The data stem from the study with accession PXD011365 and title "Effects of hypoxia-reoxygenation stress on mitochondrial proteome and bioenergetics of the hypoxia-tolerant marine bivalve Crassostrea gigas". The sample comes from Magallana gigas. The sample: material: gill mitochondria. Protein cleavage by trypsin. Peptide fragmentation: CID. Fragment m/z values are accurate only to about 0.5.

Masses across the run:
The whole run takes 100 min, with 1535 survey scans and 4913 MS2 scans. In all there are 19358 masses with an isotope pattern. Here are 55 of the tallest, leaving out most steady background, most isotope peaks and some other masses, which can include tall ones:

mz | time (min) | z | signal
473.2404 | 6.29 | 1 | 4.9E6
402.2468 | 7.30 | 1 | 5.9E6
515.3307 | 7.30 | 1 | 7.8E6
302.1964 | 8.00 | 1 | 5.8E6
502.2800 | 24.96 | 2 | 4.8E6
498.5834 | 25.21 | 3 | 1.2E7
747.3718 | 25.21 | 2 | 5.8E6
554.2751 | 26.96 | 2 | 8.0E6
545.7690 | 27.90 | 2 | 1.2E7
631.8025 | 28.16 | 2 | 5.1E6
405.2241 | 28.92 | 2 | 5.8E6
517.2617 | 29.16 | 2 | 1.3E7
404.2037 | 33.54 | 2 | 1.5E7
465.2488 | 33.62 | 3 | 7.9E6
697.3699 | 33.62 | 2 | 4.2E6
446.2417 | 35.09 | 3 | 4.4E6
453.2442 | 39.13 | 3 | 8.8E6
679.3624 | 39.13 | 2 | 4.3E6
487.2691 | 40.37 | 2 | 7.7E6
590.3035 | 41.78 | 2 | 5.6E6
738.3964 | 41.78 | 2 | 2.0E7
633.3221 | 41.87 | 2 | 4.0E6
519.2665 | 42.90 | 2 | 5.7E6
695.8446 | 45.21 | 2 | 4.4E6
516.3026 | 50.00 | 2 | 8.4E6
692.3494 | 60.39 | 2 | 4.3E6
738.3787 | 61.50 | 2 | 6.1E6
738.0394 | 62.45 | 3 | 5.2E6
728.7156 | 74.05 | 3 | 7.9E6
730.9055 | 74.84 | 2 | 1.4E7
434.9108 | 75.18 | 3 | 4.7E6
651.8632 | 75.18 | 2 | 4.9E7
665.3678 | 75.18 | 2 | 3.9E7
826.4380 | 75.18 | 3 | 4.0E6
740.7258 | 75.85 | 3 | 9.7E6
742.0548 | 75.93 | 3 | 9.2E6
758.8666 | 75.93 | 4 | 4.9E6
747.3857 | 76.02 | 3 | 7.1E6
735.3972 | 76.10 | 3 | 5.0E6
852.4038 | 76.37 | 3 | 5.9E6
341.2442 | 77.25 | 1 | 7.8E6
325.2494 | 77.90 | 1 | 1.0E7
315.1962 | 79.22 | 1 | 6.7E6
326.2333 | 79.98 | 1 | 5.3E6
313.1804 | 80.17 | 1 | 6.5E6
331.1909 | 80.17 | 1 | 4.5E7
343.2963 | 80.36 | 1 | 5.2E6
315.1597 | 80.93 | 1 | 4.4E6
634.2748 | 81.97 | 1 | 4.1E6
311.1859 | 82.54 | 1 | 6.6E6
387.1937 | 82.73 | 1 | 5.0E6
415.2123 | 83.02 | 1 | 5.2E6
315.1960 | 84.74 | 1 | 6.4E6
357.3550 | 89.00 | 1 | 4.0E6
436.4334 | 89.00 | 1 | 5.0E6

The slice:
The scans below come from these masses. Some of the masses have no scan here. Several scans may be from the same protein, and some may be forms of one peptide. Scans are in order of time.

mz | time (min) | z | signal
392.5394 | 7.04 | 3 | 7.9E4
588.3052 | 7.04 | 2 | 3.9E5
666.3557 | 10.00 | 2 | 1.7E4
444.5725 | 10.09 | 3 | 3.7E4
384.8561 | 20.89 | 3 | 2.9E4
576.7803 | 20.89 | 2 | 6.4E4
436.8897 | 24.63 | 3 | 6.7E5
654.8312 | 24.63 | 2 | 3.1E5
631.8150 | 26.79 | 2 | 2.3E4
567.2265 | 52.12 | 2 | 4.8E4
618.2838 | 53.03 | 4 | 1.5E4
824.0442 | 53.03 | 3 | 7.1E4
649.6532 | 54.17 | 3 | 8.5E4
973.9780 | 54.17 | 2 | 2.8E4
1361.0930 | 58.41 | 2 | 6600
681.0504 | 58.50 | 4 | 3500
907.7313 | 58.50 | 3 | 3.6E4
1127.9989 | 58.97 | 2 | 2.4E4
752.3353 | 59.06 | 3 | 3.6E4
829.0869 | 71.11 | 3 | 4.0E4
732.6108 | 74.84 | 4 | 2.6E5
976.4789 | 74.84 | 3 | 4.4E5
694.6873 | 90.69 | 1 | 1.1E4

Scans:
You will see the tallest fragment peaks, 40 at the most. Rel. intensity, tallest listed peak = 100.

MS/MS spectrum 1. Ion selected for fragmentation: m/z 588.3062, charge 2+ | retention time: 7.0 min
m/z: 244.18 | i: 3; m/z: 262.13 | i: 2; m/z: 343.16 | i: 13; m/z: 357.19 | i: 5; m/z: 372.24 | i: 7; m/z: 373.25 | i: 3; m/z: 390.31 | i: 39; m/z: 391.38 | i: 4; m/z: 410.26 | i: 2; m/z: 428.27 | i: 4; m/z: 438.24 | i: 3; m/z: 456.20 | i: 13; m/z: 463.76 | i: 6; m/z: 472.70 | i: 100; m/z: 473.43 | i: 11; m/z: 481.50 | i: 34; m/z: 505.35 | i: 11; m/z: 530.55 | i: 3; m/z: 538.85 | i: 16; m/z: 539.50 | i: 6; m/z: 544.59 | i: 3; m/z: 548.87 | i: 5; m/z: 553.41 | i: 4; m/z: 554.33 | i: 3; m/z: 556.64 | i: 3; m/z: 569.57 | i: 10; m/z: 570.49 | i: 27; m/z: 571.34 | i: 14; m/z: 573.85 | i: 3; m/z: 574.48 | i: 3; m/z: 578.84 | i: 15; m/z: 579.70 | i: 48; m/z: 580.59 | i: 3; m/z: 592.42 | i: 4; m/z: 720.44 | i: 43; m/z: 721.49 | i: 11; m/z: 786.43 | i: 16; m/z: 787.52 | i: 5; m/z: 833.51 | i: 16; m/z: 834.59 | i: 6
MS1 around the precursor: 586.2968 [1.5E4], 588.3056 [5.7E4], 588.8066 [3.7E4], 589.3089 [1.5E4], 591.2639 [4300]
Explained peaks: 579.70: precursor-H2O^2 | 720.44: y6 | 390.31: y3 | 481.50: y8^2 | 786.43: b7 | 538.85: y9^2 | 833.51: y7 | 343.16: b3 | 456.20: b4 | 721.49: y6 M+1 | 505.35: y4 | 372.24: y3-H2O | 834.59: y7 M+1 | 787.52: b7 M+1 | 391.38: y3 M+1 | 428.27: a4 | 592.42: y5 | 244.18: y2-H2O | 438.24: b4-H2O | 262.13: y2
Top hit: VDQLKSDQSR (99%)

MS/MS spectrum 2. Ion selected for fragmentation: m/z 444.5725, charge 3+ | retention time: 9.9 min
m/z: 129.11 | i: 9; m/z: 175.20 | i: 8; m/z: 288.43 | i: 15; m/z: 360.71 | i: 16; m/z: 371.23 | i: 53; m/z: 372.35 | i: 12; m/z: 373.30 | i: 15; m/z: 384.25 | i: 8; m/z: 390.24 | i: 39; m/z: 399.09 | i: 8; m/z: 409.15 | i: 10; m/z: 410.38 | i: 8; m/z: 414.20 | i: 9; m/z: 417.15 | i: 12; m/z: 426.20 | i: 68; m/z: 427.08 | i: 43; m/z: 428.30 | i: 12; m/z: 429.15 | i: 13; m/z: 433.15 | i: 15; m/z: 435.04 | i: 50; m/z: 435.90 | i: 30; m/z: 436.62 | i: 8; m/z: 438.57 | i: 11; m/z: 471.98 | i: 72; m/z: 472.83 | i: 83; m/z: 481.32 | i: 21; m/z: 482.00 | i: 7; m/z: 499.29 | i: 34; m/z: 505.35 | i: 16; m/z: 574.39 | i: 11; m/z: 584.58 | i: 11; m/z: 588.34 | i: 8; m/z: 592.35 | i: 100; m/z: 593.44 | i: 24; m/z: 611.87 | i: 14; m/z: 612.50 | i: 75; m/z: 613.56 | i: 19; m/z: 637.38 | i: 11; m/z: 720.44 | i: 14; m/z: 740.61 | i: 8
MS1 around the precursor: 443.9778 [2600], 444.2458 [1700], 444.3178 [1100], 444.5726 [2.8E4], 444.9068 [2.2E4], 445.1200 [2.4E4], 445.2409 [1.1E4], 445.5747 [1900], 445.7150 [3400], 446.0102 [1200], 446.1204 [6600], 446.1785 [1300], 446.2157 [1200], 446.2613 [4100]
Against scan 1, the neutral mass is about 156.10 Da heavier. Shared peaks include scan 1's y3, y4, y5 and y6. Moved by the same mass: scan 1's b3 to 499.29 (b4 here), b4 to 612.50 (b5 here).
Explained peaks: 592.35: y5 | 612.50: b5 | 471.98: b8^2 | 371.23: b3 | 390.24: y3 | 499.29: b4 | 593.44: y5 M+1 | 481.32: y8^2 or b4-H2O | 613.56: b5 M+1 | 505.35: y4 | 360.71: y6^2 | 720.44: y6 | 372.35: b3 M+1 | 417.15: y7^2 | 438.57: precursor-H2O^3 | 414.20: b7^2 | 129.11: a1 | 740.61: b6 | 175.20: y1 | 588.34: y10^2
Top hit: RVDQLKSDQSR (99%)

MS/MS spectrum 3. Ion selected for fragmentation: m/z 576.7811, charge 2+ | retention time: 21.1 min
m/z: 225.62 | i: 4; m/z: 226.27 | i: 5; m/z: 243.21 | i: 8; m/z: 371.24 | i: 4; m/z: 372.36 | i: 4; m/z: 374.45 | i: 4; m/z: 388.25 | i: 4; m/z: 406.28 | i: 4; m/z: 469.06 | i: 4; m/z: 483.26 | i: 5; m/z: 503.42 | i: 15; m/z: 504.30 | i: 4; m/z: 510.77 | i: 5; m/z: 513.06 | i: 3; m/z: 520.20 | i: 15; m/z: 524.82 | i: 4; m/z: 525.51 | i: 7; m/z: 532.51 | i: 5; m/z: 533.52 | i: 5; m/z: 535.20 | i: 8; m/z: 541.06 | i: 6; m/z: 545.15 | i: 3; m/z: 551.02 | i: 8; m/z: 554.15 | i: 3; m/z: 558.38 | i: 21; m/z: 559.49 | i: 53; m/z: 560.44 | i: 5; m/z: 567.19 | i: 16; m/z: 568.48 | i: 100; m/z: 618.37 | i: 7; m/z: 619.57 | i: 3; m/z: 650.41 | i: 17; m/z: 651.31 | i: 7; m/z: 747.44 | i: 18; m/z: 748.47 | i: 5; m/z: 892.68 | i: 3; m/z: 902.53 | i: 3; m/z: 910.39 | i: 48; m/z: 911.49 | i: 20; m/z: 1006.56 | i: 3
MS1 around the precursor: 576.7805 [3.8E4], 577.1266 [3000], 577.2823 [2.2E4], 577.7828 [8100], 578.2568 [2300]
Explained peaks: 910.39: y7 | 911.49: y7 M+1 | 747.44: y6 | 650.41: b5 | 503.42: y4 | 520.20: y8^2 | 535.20: b4 | 618.37: y5 | 651.31: b5 M+1 | 226.27: b2-NH3 | 748.47: y6 M+1 | 406.28: b3 | 388.25: b3-H2O | 504.30: y4 M+1 | 1006.56: b8
Top hit: NKYEDEINK (99%)

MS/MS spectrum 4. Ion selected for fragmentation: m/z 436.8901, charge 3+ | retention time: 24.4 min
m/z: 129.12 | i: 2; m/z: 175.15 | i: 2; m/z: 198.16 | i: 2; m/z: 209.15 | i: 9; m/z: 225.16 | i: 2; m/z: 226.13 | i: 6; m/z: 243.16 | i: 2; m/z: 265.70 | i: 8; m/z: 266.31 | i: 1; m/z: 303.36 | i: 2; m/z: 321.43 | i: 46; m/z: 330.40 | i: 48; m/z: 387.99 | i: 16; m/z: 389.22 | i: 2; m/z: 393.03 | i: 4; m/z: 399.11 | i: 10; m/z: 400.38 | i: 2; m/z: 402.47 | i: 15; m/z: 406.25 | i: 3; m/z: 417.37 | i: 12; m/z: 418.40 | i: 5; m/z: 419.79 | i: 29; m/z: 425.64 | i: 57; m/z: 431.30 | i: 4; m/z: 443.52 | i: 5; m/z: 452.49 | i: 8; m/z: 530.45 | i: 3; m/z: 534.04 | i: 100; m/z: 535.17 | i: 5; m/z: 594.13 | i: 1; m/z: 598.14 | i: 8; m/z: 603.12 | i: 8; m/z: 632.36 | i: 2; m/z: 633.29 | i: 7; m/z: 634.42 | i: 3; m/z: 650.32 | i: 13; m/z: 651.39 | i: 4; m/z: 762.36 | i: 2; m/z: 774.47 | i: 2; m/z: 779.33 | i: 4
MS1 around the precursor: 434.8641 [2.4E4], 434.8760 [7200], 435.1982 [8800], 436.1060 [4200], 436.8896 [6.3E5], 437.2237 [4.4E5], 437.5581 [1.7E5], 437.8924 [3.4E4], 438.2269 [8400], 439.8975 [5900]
Compared with scan 3, this peptide measures about 156.10 Da heavier. Recurring here: scan 3's b3 and b5. Moved by the same mass, divided by the ion's charge: that scan's y5 to 774.47 (y6 here), y8^2 to 598.14 (y9^2 here).
Explained peaks: 534.04: y8^2 | 330.40: y5^2 | 321.43: y5-H2O^2 | 387.99: y6^2 | 650.32: b5 | 417.37: y3 | 399.11: y9^3 or y3-H2O | 209.15: y3^2 | 452.49: y7^2 | 265.70: y4^2 | 598.14: y9^2 | 633.29: b5-NH3 | 226.13: b2-NH3 | 651.39: b5 M+1 | 779.33: b6 | 530.45: y4 | 406.25: b3 | 634.42: b5-NH3 M+1 | 225.16: b2-H2O | 243.16: b2 | 303.36: y2 | 774.47: y6
Top hit: NKYEDEINKR (99%)

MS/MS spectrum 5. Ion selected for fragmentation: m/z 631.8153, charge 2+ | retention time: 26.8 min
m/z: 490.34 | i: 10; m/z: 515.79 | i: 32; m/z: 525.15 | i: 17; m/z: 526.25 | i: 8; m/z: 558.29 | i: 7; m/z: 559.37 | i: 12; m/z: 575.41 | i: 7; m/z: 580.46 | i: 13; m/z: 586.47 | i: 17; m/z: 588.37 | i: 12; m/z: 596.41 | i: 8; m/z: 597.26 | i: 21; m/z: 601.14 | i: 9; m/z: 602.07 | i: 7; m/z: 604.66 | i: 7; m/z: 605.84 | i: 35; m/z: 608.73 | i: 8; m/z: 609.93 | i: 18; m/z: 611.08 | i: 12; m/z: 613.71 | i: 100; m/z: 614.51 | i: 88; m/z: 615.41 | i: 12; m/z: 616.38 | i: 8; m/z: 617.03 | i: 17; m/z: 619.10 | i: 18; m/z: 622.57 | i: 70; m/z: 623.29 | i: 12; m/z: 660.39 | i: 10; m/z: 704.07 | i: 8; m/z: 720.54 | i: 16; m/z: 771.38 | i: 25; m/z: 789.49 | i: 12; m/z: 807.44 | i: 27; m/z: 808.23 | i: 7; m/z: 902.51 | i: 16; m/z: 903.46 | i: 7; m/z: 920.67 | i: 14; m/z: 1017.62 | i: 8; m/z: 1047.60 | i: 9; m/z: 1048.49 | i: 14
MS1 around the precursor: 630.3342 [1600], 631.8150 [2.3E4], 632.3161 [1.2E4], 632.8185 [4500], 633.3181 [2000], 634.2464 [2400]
Explained peaks: 622.57: precursor-H2O^2 | 807.44: y7 | 902.51: y8-H2O | 720.54: y6 | 1048.49: y9 | 920.67: y8 | 789.49: y7-H2O | 490.34: y4 | 1017.62: b9 | 575.41: y10^2
Top hit: LTQLSTEDEAR (99%)

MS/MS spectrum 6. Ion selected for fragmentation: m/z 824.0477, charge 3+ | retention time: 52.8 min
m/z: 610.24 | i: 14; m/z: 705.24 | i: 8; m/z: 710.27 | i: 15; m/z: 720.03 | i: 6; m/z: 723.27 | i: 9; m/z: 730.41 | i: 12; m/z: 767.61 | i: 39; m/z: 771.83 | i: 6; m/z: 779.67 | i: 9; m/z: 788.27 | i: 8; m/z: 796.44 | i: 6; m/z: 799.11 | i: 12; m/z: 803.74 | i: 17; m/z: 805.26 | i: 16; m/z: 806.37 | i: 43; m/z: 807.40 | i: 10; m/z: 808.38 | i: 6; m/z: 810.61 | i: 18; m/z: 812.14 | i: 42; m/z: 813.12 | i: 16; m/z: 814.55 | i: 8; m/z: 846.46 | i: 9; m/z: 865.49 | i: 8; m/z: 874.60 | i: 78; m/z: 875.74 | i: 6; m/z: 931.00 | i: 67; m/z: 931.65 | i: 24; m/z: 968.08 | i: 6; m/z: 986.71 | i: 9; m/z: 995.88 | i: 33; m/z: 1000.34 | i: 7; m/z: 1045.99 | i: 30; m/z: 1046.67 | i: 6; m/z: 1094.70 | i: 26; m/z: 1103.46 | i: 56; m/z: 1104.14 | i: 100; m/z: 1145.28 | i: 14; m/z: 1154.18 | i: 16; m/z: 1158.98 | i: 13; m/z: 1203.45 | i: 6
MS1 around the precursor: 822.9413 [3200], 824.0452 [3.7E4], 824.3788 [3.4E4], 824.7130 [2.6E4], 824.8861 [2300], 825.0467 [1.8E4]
Explained peaks: 874.60: y15^2 | 931.00: y16^2 | 1103.46: y19^2 | 806.37: b7-H2O | 767.61: y13^2 or y6 | 995.88: y17^2 | 1045.99: y18^2 | 1094.70: y19-H2O^2 | 710.27: y12^2 | 610.24: b5 | 807.40: b7-H2O M+1 | 986.71: y17-H2O^2 | 723.27: b6 | 705.24: b6-H2O | 865.49: y15-H2O^2 | 1203.45: y10 | 796.44: a7
Top hit: YTDTEITLDSQGTDYEEFKSK (90%)

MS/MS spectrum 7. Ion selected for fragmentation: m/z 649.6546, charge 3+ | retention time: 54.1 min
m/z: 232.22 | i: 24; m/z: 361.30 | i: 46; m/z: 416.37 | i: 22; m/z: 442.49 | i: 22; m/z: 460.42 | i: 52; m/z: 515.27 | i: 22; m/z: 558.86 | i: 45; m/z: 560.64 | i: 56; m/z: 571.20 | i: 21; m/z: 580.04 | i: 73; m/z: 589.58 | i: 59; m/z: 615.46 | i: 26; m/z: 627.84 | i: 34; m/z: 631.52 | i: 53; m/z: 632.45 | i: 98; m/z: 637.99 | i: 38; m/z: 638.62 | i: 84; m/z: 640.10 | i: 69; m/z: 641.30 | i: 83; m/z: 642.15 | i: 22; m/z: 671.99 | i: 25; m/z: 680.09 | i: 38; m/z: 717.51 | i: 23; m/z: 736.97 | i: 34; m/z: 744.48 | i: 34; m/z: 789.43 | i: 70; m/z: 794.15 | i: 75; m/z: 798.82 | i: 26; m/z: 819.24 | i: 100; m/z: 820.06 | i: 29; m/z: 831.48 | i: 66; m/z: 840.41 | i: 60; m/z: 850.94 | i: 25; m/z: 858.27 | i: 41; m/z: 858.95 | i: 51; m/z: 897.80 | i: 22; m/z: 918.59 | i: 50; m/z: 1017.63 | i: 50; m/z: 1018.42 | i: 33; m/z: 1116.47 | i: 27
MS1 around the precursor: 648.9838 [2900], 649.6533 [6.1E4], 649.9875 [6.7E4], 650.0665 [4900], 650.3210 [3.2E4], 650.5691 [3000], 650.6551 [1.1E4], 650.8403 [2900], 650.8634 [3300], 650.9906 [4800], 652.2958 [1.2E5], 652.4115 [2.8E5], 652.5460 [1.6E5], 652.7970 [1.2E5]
Explained peaks: 794.15: b14^2 | 580.04: y10^2 | 789.43: b7 | 831.48: y7 | 589.58: y5 | 460.42: y4 | 918.59: b8 | 1017.63: b9 | 361.30: y3 | 558.86: b10^2 | 680.09: b12^2 | 744.48: b13^2 | 615.46: b5-H2O | 850.94: y15^2 | 232.22: y2 | 717.51: y6 | 515.27: y9^2 | 416.37: y7^2
Top hit: FVEEQGVEVVNQEVEGR (99%)

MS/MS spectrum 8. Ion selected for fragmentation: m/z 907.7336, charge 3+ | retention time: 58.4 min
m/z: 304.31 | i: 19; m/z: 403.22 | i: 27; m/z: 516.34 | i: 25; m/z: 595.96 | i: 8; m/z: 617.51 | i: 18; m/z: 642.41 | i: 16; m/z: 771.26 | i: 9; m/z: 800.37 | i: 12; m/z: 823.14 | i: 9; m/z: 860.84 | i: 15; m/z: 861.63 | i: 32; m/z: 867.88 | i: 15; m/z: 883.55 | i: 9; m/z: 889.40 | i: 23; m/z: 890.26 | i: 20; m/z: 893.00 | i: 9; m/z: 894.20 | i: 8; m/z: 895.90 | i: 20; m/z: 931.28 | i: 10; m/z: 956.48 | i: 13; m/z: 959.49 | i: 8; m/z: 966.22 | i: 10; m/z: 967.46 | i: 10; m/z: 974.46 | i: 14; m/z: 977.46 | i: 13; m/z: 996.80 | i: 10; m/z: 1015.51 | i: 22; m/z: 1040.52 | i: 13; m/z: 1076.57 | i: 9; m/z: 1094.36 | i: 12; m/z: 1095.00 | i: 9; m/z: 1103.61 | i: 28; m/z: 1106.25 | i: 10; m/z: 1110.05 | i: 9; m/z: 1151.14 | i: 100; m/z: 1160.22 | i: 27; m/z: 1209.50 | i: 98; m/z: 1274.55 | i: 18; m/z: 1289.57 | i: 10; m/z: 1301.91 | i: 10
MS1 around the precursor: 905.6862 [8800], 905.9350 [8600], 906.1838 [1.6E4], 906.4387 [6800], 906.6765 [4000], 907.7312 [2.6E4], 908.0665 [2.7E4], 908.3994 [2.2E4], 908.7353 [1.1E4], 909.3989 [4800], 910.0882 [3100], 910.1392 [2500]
Explained peaks: 1151.14: b20-H2O^2 | 1209.50: b21^2 | 861.63: y7 | 1103.61: y9 | 403.22: y3 | 1160.22: b20^2 | 516.34: y4 | 1015.51: b9 | 304.31: y2 | 617.51: y5 | 642.41: b6 | 974.46: y8 | 956.48: y8-H2O | 1040.52: y17^2 | 931.28: b16^2 | 771.26: b7
Top hit: ELTNAIEDEEDDDEELDETLVER (90%)

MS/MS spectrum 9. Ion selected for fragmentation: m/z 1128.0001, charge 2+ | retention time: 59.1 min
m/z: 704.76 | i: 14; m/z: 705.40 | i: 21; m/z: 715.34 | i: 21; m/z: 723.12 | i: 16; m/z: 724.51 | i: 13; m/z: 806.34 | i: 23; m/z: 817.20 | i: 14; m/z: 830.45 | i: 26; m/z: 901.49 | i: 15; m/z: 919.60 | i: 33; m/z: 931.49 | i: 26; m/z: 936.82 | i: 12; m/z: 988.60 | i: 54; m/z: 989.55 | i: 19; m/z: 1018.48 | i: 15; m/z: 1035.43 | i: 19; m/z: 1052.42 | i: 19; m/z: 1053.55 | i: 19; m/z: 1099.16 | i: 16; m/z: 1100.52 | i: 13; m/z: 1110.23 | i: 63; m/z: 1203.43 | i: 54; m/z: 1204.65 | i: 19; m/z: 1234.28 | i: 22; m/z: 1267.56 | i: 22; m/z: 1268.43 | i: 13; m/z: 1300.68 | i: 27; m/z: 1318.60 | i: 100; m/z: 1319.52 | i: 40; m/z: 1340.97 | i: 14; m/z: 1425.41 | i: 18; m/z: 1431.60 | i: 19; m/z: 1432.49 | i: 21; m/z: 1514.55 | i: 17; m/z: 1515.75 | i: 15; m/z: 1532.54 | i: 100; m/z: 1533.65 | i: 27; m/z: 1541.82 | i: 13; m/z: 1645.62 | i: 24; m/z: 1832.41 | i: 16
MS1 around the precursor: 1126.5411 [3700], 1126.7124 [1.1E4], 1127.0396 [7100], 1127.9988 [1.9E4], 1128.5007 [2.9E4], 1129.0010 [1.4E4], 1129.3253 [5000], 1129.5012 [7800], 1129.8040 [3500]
Explained peaks: 1532.54: y13 | 1318.60: y11 | 988.60: y8 | 1203.43: y10 | 1319.52: y11 M+1 | 919.60: b8-H2O | 1533.65: y13 M+1 | 830.45: y6 | 931.49: y7 | 1645.62: y14 | 806.34: b7-H2O | 1267.56: b11 | 715.34: y5 | 705.40: b6-H2O | 1432.49: y12 M+1 | 1431.60: y12 | 1052.42: b9 | 989.55: y8 M+1 | 1425.41: b13 | 723.12: b6 | 1268.43: b11 M+1
Top hit: YTDTEITLDSQGTDYEEFK (99%)

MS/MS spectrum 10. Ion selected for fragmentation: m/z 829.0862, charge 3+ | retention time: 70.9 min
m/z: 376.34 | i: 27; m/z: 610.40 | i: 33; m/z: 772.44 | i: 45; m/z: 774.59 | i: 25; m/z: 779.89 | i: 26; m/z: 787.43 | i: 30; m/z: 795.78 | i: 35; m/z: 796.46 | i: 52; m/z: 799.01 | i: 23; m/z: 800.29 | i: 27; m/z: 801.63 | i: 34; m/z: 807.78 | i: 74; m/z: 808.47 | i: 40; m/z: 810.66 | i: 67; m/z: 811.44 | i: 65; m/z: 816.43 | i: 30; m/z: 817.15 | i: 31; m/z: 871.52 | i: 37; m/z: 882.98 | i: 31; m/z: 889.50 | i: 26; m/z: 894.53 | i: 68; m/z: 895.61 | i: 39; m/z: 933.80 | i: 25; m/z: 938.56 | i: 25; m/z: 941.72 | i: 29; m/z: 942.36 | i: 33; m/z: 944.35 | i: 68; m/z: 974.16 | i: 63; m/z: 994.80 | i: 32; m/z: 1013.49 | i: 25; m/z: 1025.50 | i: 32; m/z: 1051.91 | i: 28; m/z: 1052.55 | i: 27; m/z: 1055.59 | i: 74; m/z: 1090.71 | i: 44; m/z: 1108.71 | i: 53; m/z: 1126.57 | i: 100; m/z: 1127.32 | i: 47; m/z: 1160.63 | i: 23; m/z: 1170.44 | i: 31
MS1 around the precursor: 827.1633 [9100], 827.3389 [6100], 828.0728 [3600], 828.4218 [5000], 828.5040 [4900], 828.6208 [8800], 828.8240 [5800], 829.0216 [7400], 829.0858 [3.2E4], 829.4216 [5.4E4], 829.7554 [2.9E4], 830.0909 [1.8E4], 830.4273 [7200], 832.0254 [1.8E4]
Explained peaks: 1126.57: b23^2 | 807.78: y16^2 | 1055.59: b21^2 | 894.53: y9 | 944.35: y19^2 | 974.16: b20^2 | 1108.71: y22^2 | 796.46: b16^2 | 772.44: b8 or y15^2 | 895.61: y9 M+1 | 871.52: b9 | 610.40: y6 | 994.80: y20^2 | 1025.50: y10 | 1170.44: b24^2 | 787.43: b16-H2O^2 | 1051.91: y21^2 | 376.34: y4 | 938.56: b19^2 | 1013.49: b11 | 1160.63: b12 | 799.01: y16-H2O^2
Top hit: GVIINTSSVAAFDGQMGQVAYAASK (99%)

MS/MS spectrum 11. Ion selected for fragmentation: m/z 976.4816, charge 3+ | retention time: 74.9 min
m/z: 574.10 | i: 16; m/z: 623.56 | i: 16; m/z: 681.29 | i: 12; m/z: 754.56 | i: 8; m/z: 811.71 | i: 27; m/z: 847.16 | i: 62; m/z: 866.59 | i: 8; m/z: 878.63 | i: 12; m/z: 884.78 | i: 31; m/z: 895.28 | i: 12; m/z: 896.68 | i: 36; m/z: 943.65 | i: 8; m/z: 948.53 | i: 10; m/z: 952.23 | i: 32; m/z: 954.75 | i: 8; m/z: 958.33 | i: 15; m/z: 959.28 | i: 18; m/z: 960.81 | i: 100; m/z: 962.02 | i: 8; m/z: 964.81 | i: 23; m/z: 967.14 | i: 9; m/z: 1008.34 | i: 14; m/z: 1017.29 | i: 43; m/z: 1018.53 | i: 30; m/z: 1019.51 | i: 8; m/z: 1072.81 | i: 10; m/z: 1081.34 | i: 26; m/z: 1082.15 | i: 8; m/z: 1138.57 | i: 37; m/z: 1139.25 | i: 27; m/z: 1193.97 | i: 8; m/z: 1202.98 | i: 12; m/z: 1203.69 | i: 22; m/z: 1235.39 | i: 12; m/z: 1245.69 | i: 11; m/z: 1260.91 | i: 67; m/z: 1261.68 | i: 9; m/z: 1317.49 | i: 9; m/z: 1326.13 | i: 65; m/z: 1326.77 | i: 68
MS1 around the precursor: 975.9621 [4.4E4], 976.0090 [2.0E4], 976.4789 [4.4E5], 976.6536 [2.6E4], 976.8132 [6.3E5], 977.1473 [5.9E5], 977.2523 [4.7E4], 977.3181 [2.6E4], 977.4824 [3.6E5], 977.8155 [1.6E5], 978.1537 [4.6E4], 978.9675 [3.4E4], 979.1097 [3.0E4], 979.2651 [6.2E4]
Explained peaks: 960.81: y18^2 | 1326.77: b24^2 | 1260.91: y23^2 | 1326.13: y24^2 | 847.16: y16^2 | 1017.29: y19^2 | 1138.57: y21^2 | 896.68: y17^2 | 884.78: y24^3 | 1018.53: y10 | 811.71: y15^2 | 1081.34: y20^2 | 623.56: y12^2 | 574.10: y11^2 | 1008.34: b8 | 1235.39: b10 | 681.29: y13^2 | 895.28: b7 | 1202.98: y22^2 | 1245.69: y12 | 1019.51: y10 M+1 | 754.56: y14^2
Top hit: FEMDEDQIQVANFDVKPGGALLSFEK (99%)

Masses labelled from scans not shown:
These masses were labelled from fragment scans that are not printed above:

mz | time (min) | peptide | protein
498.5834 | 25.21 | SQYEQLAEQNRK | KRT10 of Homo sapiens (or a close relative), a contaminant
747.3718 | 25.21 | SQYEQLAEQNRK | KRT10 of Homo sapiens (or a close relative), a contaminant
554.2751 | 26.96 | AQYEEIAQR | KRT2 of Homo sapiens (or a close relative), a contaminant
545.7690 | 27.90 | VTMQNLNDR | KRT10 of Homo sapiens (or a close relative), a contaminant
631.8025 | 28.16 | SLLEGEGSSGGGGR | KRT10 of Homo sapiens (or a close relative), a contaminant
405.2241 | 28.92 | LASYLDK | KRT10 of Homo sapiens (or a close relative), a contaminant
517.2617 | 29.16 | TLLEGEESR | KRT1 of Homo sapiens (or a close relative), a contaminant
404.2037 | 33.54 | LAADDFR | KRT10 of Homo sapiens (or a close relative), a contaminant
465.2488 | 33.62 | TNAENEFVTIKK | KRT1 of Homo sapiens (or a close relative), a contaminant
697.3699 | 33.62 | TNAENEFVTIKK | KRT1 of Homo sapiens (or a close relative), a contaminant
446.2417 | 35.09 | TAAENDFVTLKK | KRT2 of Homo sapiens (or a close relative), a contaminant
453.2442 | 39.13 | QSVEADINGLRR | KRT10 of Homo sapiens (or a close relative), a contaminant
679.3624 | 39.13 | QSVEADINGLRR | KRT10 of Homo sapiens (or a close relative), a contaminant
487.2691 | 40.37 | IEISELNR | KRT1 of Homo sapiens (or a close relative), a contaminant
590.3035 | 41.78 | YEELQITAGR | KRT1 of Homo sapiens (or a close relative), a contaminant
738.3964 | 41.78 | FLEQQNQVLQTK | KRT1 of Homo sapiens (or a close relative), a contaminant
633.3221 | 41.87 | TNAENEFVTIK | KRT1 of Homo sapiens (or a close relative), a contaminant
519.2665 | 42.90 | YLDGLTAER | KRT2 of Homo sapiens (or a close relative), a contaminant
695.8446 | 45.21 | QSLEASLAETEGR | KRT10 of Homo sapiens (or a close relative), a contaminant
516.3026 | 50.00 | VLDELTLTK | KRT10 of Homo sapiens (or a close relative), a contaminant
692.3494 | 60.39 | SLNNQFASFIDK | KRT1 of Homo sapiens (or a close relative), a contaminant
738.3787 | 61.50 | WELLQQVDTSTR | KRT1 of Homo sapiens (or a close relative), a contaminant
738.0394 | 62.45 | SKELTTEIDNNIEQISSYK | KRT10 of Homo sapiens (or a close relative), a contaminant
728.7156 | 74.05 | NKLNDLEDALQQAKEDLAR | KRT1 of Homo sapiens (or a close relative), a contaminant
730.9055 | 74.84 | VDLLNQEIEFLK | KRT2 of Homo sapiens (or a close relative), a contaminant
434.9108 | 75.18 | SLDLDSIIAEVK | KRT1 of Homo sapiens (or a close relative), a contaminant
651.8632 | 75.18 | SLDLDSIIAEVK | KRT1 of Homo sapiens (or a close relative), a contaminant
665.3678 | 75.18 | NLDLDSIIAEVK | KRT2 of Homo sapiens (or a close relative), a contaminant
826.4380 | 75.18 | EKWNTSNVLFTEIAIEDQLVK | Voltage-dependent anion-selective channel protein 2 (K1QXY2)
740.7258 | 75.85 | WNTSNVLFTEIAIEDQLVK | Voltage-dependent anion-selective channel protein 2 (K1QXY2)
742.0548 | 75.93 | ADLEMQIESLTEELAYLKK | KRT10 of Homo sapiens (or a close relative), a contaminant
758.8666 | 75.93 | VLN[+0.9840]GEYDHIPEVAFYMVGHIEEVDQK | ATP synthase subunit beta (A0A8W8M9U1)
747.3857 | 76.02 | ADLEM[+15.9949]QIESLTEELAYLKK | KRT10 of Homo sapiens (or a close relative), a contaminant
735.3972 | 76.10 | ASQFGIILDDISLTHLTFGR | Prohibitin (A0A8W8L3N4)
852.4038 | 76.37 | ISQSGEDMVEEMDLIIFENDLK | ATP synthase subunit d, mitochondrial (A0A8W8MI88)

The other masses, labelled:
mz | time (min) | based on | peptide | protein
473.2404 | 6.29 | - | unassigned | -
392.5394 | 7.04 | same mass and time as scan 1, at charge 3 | VDQLKSDQSR | KRT1 of Homo sapiens (or a close relative), a contaminant
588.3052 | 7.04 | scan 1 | VDQLKSDQSR | KRT1 of Homo sapiens (or a close relative), a contaminant
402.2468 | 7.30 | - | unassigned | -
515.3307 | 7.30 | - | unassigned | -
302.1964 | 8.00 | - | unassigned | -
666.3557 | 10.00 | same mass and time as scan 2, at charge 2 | RVDQLKSDQSR | KRT1 of Homo sapiens (or a close relative), a contaminant
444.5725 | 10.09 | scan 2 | RVDQLKSDQSR | KRT1 of Homo sapiens (or a close relative), a contaminant
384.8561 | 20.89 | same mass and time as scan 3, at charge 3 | NKYEDEINK | KRT1 of Homo sapiens (or a close relative), a contaminant
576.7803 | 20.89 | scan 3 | NKYEDEINK | KRT1 of Homo sapiens (or a close relative), a contaminant
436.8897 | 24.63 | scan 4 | NKYEDEINKR | KRT1 of Homo sapiens (or a close relative), a contaminant
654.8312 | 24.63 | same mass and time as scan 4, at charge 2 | NKYEDEINKR | KRT1 of Homo sapiens (or a close relative), a contaminant
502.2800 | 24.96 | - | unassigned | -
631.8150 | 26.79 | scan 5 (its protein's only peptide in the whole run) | LTQLSTEDEAR | Mitochondrial import inner membrane translocase subunit (A0A8W8KG19) (rests on one peptide)
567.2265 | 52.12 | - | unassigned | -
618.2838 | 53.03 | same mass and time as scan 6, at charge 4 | YTDTEITLDSQGTDYEEFKSK | Coactosin-like protein (K1R8Q5)
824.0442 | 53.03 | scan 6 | YTDTEITLDSQGTDYEEFKSK | Coactosin-like protein (K1R8Q5)
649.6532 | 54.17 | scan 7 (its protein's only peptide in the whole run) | FVEEQGVEVVNQEVEGR | Myotrophin (A0A8W8N0V6) (rests on one peptide)
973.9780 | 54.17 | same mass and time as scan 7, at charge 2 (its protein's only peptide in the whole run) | FVEEQGVEVVNQEVEGR | Myotrophin (A0A8W8N0V6) (rests on one peptide)
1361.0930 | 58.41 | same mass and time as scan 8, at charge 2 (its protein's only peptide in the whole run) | ELTNAIEDEEDDDEELDETLVER | Mitochondrial import receptor subunit TOM22 homolog (A0A8W8M1W9) (rests on one peptide)
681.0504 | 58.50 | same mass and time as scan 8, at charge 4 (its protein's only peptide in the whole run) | ELTNAIEDEEDDDEELDETLVER | Mitochondrial import receptor subunit TOM22 homolog (A0A8W8M1W9) (rests on one peptide)
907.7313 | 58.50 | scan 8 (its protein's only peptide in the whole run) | ELTNAIEDEEDDDEELDETLVER | Mitochondrial import receptor subunit TOM22 homolog (A0A8W8M1W9) (rests on one peptide)
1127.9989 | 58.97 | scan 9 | YTDTEITLDSQGTDYEEFK | Coactosin-like protein (K1R8Q5)
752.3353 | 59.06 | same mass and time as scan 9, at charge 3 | YTDTEITLDSQGTDYEEFK | Coactosin-like protein (K1R8Q5)
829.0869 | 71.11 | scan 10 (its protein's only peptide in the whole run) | GVIINTSSVAAFDGQMGQVAYAASK | 3-hydroxyacyl-CoA dehydrogenase type-2 (K1QDS1) (rests on one peptide)
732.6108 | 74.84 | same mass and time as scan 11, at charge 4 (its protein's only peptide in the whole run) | FEMDEDQIQVANFDVKPGGALLSFEK | Myeloid-derived growth factor (A0A8W8HNQ8) (rests on one peptide)
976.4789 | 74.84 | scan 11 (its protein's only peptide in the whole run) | FEMDEDQIQVANFDVKPGGALLSFEK | Myeloid-derived growth factor (A0A8W8HNQ8) (rests on one peptide)
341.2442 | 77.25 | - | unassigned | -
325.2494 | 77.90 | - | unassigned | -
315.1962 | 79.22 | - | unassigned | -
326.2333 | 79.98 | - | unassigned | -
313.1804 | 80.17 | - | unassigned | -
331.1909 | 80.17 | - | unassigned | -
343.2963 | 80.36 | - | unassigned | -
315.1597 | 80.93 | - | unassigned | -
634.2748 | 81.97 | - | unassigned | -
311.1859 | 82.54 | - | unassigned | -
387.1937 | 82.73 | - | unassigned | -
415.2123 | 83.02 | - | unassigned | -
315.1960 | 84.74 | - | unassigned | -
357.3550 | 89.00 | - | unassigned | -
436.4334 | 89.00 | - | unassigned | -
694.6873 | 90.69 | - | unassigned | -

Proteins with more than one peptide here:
- Scans 1, 2, 3 and 4: 4 peptides of Keratin, type II cytoskeletal 1 (KRT1, P04264, Homo sapiens), a common contaminant. These scans cover residues 241-251 and 268-277 of its 644 residues.
- Scans 6 and 9: 2 peptides of Coactosin-like protein (CGI_10019790, K1R8Q5, Magallana gigas). These scans cover residues 30-50 of its 140 residues.